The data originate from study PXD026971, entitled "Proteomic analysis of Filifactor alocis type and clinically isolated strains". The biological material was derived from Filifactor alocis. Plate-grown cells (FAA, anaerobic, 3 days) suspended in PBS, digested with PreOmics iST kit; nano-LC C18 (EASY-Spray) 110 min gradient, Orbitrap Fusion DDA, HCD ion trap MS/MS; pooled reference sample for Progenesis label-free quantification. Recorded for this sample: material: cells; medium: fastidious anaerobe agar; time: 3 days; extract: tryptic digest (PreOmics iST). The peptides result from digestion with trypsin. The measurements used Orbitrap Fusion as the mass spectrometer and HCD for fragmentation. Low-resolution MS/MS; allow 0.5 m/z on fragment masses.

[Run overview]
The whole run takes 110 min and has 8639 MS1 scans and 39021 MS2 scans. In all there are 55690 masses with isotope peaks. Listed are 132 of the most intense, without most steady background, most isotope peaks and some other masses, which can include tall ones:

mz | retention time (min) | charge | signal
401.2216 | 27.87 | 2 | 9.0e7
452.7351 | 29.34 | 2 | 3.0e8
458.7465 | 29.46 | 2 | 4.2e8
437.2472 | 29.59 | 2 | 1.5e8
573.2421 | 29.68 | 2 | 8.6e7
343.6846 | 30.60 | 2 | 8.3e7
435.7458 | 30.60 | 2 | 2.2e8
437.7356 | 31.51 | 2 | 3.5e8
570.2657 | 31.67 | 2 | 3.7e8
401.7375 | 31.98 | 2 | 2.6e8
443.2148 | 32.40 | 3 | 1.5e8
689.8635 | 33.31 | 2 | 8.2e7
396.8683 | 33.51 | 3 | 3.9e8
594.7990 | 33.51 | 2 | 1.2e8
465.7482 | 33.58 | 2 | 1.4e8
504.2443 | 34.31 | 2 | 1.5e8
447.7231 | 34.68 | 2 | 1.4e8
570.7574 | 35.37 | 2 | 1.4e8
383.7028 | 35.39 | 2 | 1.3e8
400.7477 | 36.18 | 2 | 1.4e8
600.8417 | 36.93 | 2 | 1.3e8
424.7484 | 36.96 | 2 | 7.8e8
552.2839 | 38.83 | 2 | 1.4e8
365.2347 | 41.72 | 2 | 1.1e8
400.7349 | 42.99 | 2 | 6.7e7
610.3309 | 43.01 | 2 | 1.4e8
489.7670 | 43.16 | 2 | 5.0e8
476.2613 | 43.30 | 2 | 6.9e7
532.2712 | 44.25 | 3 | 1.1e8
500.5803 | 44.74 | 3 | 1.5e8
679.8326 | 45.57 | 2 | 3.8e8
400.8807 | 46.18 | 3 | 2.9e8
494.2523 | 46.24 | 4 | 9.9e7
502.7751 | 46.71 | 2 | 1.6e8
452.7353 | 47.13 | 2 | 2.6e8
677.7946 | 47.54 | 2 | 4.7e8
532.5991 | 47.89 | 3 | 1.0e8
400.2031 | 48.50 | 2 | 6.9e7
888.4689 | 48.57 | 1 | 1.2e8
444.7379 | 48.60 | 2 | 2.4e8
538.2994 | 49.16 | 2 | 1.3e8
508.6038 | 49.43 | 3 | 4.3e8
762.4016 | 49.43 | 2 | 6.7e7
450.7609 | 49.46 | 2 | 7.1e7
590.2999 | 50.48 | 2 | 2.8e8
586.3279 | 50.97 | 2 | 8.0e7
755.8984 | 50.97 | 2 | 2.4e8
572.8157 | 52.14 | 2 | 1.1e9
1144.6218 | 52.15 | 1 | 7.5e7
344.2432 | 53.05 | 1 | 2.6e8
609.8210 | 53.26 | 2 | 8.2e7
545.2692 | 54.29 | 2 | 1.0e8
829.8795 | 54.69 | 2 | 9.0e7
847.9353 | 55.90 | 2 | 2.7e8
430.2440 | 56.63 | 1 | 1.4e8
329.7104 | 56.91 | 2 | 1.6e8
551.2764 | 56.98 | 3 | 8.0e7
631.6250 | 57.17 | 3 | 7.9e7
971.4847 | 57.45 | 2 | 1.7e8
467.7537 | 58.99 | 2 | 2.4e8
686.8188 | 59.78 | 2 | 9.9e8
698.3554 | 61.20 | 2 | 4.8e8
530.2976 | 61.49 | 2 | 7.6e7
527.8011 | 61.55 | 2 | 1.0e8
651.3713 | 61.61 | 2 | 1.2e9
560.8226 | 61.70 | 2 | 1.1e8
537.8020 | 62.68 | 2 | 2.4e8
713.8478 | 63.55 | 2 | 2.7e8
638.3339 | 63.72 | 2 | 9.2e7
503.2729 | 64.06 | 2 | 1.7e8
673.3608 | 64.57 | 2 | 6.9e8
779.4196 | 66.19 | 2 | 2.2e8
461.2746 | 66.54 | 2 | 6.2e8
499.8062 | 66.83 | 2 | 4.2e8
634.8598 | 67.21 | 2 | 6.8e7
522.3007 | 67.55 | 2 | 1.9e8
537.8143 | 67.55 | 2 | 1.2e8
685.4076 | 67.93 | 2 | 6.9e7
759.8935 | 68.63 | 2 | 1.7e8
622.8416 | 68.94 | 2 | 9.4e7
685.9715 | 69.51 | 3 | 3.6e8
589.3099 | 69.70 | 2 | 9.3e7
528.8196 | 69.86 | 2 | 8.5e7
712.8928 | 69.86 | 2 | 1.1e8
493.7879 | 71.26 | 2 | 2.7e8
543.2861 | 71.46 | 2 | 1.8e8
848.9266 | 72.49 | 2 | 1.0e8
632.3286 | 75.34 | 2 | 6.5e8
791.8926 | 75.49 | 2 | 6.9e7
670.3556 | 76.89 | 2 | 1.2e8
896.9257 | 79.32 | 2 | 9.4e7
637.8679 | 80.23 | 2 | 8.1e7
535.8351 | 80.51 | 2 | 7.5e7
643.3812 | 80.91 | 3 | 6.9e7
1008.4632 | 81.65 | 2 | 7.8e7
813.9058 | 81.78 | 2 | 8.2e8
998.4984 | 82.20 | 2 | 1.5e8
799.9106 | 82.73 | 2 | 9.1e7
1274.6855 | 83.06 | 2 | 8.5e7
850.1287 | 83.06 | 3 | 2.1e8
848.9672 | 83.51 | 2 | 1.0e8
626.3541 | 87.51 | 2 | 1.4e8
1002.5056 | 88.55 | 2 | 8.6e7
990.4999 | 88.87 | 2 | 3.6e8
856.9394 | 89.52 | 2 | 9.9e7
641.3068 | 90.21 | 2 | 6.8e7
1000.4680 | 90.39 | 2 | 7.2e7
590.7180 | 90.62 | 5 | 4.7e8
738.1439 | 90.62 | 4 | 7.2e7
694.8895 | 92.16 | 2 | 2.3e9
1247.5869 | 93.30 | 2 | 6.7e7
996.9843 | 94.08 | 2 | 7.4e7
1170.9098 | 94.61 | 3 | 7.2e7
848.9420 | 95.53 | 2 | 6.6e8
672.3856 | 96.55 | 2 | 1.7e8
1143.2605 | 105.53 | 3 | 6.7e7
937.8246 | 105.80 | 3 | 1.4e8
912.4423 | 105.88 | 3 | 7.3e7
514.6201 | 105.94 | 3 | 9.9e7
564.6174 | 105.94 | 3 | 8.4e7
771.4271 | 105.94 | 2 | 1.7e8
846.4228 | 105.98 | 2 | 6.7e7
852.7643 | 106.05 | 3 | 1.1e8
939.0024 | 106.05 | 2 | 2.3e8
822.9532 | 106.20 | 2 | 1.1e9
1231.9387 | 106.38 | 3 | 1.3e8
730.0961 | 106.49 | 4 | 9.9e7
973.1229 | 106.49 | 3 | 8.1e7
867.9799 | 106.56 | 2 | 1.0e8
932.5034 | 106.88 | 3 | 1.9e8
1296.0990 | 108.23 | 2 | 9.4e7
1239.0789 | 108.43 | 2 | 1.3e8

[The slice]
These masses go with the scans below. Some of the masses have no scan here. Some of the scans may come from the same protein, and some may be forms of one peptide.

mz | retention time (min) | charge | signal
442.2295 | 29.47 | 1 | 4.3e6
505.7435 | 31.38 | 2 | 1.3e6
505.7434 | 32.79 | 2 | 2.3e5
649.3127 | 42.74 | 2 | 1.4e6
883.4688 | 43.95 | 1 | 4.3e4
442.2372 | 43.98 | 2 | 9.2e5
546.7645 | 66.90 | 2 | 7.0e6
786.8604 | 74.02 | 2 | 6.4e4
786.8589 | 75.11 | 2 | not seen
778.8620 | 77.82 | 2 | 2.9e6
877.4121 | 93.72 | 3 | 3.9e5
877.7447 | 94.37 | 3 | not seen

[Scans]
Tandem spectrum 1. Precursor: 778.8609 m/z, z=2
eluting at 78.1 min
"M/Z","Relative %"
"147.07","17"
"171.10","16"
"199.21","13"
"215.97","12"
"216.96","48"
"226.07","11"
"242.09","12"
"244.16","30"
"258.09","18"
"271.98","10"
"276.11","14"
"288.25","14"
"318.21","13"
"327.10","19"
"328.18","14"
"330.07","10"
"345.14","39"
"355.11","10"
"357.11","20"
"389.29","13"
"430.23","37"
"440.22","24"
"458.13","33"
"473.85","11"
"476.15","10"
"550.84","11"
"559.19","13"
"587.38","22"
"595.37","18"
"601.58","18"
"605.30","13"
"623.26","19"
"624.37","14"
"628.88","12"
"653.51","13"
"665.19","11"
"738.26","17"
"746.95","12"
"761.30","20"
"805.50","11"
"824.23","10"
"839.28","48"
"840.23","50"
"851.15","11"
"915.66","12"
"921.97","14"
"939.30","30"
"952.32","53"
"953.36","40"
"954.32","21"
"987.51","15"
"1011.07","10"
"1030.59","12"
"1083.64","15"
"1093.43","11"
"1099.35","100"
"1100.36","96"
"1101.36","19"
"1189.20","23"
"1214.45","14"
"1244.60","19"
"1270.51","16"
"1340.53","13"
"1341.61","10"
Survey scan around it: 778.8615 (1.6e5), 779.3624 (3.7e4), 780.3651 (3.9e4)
Fragment matches:
147.07: y1 +K
276.11: y2 +E
623.26: y5 +TMD
738.26: y6 +D
839.28: y7 +T
952.32: y8 +L
1099.35: y9 +F
1340.53: y12 +AGL
216.96: b2 +TD
345.14: b4 +AG
458.13: b5 +L
605.30: b6 +F
258.09: y2-H2O
327.10: b4-H2O
440.22: b5-H2O
430.23: a5
953.36: y8 iso1
1341.61: y12 iso1
Candidate sequences:
#1 TDAGLFLTDTMDEK	0.99

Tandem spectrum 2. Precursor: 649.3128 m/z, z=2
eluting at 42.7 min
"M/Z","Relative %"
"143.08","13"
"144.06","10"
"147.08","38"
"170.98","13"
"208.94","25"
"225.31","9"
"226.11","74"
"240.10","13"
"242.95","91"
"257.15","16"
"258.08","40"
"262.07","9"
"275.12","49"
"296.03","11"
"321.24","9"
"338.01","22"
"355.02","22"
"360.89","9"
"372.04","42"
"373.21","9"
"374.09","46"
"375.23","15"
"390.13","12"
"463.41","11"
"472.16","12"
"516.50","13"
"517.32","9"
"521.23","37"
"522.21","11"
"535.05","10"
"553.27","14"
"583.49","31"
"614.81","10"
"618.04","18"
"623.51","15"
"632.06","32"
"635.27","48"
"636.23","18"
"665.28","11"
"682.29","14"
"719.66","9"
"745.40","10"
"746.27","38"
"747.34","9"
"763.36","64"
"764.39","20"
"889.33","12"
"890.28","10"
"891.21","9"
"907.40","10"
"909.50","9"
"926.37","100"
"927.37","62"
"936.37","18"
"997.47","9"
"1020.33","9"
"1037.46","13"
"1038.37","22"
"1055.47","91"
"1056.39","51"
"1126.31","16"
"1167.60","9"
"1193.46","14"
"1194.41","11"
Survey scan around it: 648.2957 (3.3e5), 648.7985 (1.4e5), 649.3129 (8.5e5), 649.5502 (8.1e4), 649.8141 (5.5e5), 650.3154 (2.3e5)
Fragment matches:
147.08: y1 +K
275.12: y2 +Q
374.09: y3 +V
521.23: y4 +F
635.27: y5 +N
763.36: y6 +Q
926.37: y7 +Y
1055.47: y8 +E
242.95: b2 +NQ
372.04: b3 +E
535.05: b4 +Y
257.15: y2-H2O
258.08: y2-NH3
746.27: y6-NH3
1037.46: y8-H2O
1038.37: y8-NH3
355.02: b3-NH3
373.21: b3 iso1
375.23: y3 iso1
522.21: y4 iso1
636.23: y5 iso1
747.34: y6-NH3 iso1
764.39: y6 iso1
927.37: y7 iso1
1056.39: y8 iso1
Candidate sequences:
#1 NQEYQNFVQK	0.99

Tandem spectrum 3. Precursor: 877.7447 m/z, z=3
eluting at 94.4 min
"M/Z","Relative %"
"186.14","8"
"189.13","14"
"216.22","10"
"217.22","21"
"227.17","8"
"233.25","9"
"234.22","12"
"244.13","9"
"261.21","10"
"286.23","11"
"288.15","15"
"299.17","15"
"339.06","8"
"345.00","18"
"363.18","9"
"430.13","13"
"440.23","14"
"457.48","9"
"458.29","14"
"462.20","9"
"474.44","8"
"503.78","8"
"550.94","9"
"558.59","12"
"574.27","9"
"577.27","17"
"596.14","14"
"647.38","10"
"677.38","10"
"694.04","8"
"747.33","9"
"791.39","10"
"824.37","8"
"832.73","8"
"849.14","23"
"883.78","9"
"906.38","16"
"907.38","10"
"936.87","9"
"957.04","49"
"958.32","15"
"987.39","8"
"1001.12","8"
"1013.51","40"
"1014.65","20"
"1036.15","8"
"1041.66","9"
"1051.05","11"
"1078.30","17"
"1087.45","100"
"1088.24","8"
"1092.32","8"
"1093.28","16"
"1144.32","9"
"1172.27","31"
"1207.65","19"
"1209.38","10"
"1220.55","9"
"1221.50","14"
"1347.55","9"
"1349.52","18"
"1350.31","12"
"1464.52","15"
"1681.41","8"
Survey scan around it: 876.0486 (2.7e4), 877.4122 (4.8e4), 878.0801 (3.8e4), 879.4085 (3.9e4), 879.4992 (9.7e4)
Fragment matches:
234.22: y2 +SK
363.18: y3 +E
462.20: y4 +V
577.27: y5 +D
791.39: y7 +LT
1092.32: y9 +WD
1220.55: y10 +K
1349.52: y11 +E
1464.52: y12 +D
849.14: y14 2+ +TM
957.04: y16 2+ +TD
1013.51: y17 2+ +L
1087.45: y18 2+ +F
1172.27: y20 2+ +GL
1207.65: y21 2+ +A
288.15: b3 +TDA
345.00: b4 +G
458.29: b5 +L
440.23: b5-H2O
189.13: a2
430.13: a5
217.22: b2 or y2-NH3
906.38: y8 or y15 2+
Candidate sequences:
#1 TDAGLFLTDTMDEKWDLTDVESK at M+1	0.99

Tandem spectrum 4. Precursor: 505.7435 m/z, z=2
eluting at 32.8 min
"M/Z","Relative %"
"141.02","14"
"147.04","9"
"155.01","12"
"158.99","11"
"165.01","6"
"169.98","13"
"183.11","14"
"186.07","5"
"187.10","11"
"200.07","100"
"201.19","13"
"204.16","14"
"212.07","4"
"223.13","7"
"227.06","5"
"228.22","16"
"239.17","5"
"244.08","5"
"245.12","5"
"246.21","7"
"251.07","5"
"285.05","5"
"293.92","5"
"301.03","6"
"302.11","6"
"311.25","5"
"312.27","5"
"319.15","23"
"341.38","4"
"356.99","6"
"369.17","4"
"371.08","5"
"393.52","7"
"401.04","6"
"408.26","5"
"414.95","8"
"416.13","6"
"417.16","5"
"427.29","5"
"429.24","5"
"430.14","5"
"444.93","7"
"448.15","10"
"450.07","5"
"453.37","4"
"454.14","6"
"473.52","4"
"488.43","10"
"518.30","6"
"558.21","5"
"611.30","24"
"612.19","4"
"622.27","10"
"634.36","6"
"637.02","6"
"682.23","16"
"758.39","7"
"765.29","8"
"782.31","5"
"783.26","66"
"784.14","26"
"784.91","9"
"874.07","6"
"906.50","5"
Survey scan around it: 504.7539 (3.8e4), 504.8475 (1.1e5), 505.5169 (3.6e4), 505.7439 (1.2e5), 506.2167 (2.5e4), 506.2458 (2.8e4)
Fragment matches:
147.04: y1 +K
204.16: y2 +G
319.15: y3 +D
448.15: y4 +E
611.30: y5 +Y
682.23: y6 +A
783.26: y7 +T
228.22: b2 +NI
186.07: y2-H2O
187.10: y2-NH3
302.11: y3-NH3
765.29: y7-H2O
311.25: b3-H2O
200.07: a2
612.19: y5 iso1
784.14: y7 iso1
Candidate sequences:
#1 NITAYEDGK	0.99

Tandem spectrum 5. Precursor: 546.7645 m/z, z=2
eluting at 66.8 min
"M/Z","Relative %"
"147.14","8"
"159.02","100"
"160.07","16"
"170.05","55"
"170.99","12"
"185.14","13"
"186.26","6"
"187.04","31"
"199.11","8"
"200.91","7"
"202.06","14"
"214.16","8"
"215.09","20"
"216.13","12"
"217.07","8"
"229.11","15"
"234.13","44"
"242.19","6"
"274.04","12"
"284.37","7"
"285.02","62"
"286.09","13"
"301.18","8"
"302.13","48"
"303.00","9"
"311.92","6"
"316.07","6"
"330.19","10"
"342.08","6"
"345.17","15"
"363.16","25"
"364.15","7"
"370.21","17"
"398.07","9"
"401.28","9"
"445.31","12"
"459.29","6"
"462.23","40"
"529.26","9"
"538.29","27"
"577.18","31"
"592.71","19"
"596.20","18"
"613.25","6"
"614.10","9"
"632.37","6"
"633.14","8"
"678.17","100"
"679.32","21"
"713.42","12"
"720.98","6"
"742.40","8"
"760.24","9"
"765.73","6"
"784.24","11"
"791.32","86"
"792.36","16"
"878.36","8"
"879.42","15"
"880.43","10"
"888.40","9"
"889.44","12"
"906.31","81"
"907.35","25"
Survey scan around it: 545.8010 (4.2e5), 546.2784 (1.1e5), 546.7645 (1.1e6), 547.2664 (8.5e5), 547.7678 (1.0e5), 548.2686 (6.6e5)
Fragment matches:
147.14: y1 +K
234.13: y2 +S
363.16: y3 +E
462.23: y4 +V
577.18: y5 +D
678.17: y6 +T
791.32: y7 +L
906.31: y8 +D
302.13: b2 +WD
345.17: y3-H2O
888.40: y8-H2O
613.25: b5-H2O
274.04: a2
364.15: y3 iso1
679.32: y6 iso1
792.36: y7 iso1
907.35: y8 iso1
Candidate sequences:
#1 WDLTDVESK	0.99

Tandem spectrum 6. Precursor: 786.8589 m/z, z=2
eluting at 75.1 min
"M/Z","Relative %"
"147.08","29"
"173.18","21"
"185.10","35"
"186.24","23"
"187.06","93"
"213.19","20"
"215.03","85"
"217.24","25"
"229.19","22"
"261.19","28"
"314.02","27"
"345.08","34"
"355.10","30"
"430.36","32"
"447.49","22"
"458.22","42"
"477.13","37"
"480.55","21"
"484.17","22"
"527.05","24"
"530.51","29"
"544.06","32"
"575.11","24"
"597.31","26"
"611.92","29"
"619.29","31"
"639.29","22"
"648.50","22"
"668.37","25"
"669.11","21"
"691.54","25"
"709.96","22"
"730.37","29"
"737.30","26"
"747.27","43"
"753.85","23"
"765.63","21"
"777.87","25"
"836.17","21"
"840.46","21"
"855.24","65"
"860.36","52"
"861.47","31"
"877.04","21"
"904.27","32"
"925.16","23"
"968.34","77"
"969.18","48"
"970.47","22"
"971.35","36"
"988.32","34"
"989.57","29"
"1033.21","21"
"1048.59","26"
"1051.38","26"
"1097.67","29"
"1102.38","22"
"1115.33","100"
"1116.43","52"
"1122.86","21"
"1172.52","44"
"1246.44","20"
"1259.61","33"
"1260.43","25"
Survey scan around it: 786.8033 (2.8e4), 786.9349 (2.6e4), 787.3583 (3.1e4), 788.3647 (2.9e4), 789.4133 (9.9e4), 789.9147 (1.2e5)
Relative to scan 1, this peptide measures about 16.00 Da heavier. Recurring here: scan 1's b4, b5 and y1. Moved by the same mass: scan 1's y5 to 639.29, y7 to 855.24, y8 to 968.34, y9 to 1115.33.
Fragment matches:
147.08: y1 +K
639.29: y5
855.24: y7 +TD
968.34: y8 +L
1115.33: y9 +F
345.08: b4
458.22: b5 +L
737.30: y6-NH3
777.87: precursor-H2O 2+
969.18: y8 iso1
1116.43: y9 iso1
Candidate sequences:
#1 TDAGLFLTDTM(+15.99)DEK	0.99

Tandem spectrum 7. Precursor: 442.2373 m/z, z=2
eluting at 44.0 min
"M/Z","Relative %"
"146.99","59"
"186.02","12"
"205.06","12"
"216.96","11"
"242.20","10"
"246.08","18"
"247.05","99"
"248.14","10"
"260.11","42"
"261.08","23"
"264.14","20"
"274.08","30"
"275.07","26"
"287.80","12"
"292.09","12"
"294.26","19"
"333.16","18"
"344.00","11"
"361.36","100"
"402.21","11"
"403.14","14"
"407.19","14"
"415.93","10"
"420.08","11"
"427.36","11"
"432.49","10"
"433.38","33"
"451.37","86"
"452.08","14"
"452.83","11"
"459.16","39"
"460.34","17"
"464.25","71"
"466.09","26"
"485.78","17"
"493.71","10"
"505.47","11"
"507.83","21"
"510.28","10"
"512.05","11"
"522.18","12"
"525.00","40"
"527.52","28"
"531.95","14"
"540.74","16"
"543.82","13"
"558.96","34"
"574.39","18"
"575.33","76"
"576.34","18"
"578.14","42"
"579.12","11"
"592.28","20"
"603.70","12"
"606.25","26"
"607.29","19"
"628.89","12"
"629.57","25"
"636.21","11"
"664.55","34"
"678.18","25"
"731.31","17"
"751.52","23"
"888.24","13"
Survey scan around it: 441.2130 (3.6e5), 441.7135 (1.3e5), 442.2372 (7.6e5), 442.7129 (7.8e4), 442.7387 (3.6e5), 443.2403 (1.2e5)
Fragment matches:
146.99: y1 +K
260.11: y2 +L
407.19: y3 +F
464.25: y4 +G
592.28: y5 +Q
292.09: b2 +QY
420.08: b3 +Q
242.20: y2-H2O
274.08: b2-H2O
402.21: b3-H2O
403.14: b3-NH3
459.16: b4-H2O
606.25: b5-H2O
264.14: a2
433.38: precursor-H2O 2+
Candidate sequences:
#1 QYQGFLK	0.99

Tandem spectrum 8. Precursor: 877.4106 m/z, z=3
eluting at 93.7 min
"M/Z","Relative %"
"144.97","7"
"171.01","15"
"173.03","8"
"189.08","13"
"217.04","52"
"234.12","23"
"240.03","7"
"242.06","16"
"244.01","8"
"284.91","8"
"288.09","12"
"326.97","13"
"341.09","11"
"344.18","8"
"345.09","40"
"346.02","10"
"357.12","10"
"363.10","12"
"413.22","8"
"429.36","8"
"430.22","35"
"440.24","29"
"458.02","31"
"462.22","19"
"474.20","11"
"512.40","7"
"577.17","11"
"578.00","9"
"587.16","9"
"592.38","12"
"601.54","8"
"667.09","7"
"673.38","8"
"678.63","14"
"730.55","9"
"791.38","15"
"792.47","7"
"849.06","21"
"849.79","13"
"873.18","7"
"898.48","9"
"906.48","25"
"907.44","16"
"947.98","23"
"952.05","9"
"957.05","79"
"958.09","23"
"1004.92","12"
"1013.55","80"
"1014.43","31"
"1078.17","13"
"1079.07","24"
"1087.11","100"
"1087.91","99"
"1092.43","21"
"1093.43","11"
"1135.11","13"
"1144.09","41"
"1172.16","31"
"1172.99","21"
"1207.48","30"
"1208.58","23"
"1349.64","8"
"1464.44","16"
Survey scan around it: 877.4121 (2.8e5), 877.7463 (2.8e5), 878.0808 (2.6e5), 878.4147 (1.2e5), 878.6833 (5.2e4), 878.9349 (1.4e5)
Relative to scan 1, this peptide measures about 1073.50 Da heavier. Shared peaks include scan 1's b2, b4 and b5. Moved by the same mass: that scan's y2 to 1349.64 (y11 here).
Fragment matches:
234.12: y2 +SK
363.10: y3 +E
462.22: y4 +V
577.17: y5 +D
791.38: y7 +LT
1092.43: y9 +WD
1349.64: y11 +EK
849.06: y14 2+ +TMD
957.05: y16 2+ +TD
1013.55: y17 2+ +L
1087.11: y18 2+ +F
1172.16: y20 2+ +GL
1207.48: y21 2+ +A
217.04: b2 +TD
288.09: b3 +A
144.97: b3 2+
345.09: b4 +G
458.02: b5 +L
947.98: y16-H2O 2+
1078.17: y18-H2O 2+
440.24: b5-H2O
587.16: b6-H2O
189.08: a2
430.22: a5
906.48: y8 or y15 2+
1004.92: y17-NH3 2+ or y17-H2O 2+
792.47: y7 iso1
1093.43: y9 iso1
Candidate sequences:
#1 TDAGLFLTDTMDEKWDLTDVESK	0.99

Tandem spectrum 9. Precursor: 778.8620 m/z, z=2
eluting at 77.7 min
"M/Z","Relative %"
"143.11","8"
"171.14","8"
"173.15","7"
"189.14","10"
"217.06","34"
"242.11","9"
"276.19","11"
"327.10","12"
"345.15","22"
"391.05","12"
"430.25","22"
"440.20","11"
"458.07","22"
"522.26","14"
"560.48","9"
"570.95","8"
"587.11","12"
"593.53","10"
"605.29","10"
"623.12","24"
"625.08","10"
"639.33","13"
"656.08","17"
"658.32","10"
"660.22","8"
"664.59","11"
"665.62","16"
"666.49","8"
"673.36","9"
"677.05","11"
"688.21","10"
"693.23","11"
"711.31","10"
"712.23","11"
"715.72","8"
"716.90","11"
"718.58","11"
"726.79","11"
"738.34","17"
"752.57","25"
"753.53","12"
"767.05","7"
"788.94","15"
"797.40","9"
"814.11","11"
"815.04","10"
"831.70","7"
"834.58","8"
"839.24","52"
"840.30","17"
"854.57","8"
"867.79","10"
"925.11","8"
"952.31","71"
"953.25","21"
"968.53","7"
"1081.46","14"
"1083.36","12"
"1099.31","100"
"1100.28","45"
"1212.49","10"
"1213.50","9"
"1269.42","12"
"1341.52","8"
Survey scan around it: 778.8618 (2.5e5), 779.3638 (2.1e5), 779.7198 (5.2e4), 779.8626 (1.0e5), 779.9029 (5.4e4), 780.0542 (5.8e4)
The same precursor as scan 1 and at about the same time. Recurring here: that scan's b5, b6, y2, y5, y6, y7, y8 and y9.
Fragment matches:
276.19: y2 +EK
391.05: y3 +D
522.26: y4 +M
623.12: y5 +T
738.34: y6 +D
839.24: y7 +T
952.31: y8 +L
1099.31: y9 +F
1212.49: y10 +L
1269.42: y11 +G
217.06: b2 +TD
345.15: b4 +AG
458.07: b5 +L
605.29: b6 +F
1081.46: y9-H2O
327.10: b4-H2O
440.20: b5-H2O
587.11: b6-H2O
189.14: a2
430.25: a5
840.30: y7 iso1
953.25: y8 iso1
1100.28: y9 iso1
1213.50: y10 iso1
Candidate sequences:
#1 TDAGLFLTDTMDEK	0.99

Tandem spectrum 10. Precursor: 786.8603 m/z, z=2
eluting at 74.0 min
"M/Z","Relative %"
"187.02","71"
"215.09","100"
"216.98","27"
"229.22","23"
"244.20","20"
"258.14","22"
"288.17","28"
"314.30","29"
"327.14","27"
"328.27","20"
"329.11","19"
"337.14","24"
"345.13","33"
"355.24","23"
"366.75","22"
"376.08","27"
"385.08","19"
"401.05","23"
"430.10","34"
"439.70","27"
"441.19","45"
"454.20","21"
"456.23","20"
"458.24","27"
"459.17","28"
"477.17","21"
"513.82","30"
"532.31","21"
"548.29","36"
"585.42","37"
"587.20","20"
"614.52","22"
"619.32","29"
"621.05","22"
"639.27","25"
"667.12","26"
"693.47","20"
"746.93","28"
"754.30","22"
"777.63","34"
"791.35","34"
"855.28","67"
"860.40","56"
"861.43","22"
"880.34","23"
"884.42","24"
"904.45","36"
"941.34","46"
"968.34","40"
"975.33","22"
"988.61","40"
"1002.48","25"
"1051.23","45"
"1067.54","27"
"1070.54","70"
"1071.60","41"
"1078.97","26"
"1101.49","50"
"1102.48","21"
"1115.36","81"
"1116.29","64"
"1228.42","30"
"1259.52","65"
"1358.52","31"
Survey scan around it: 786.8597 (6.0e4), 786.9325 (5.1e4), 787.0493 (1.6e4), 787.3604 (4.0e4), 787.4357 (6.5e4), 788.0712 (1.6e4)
The same precursor as scan 6. Recurring here: scan 6's b4, b5, y5, y7, y8 and y9.
Fragment matches:
639.27: y5
754.30: y6 +D
855.28: y7 +T
968.34: y8 +L
1115.36: y9 +F
1228.42: y10 +L
216.98: b2 +TD
288.17: b3 +A
345.13: b4 +G
458.24: b5 +L
258.14: y2-H2O
327.14: b4-H2O
587.20: b6-H2O
777.63: precursor-H2O 2+
1116.29: y9 iso1
Candidate sequences:
#1 TDAGLFLTDTM(+15.99)DEK	0.99

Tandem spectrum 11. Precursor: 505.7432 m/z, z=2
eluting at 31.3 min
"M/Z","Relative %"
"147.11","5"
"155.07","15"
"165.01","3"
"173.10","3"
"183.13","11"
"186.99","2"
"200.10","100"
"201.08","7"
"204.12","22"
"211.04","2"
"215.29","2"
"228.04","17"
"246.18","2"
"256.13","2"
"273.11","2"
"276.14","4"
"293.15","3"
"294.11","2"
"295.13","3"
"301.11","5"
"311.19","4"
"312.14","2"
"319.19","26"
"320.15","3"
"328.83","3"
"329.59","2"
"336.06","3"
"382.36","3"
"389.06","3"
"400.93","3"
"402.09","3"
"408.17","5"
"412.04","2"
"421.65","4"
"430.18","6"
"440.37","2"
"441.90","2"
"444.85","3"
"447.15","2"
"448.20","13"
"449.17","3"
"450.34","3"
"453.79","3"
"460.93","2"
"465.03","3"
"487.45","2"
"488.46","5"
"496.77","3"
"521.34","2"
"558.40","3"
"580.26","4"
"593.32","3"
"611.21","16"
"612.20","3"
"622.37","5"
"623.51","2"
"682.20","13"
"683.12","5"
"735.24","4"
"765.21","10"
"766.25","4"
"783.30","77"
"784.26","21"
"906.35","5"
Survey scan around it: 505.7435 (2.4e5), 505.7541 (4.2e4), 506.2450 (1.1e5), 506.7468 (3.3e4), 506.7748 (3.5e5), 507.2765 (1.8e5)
Same precursor as scan 4, but 2 min earlier. Recurring here: that scan's b2, y1, y2, y3, y4, y5, y6 and y7.
Fragment matches:
147.11: y1 +K
204.12: y2 +G
319.19: y3 +D
448.20: y4 +E
611.21: y5 +Y
682.20: y6 +A
783.30: y7 +T
228.04: b2 +NI
430.18: y4-H2O
593.32: y5-H2O
211.04: b2-NH3
311.19: b3-H2O
200.10: a2
449.17: y4 iso1
612.20: y5 iso1
683.12: y6 iso1
784.26: y7 iso1
Candidate sequences:
#1 NITAYEDGK	0.99

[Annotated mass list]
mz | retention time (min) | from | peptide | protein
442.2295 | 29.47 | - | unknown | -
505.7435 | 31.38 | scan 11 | NITAYEDGK | Lipoprotein (D6GU20)
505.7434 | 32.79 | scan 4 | NITAYEDGK | Lipoprotein (D6GU20)
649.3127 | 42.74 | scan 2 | NQEYQNFVQK | secY
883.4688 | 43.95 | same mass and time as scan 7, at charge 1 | QYQGFLK | secY
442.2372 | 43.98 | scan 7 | QYQGFLK | secY
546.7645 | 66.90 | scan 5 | WDLTDVESK | Lipoprotein (D6GU20)
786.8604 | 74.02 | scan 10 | TDAGLFLTDTM(+15.99)DEK | Lipoprotein (D6GU20)
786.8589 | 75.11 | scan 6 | TDAGLFLTDTM(+15.99)DEK | Lipoprotein (D6GU20)
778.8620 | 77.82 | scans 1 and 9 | TDAGLFLTDTMDEK | Lipoprotein (D6GU20)
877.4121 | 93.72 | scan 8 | TDAGLFLTDTMDEKWDLTDVESK | Lipoprotein (D6GU20)
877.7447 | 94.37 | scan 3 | TDAGLFLTDTMDEKWDLTDVESK at M+1 | Lipoprotein (D6GU20)

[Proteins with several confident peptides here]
- Scans 1, 3, 4, 5, 6, 8, 9, 10 and 11: 4 peptides of Lipoprotein (HMPREF0389_01610, D6GU20). These scans cover residues 165-196 of its 236 residues.
- Scans 2 and 7: 2 peptides of Protein translocase subunit SecY (secY, D6GQ52). These scans cover residues 284-293 and 417-423 of its 423 residues.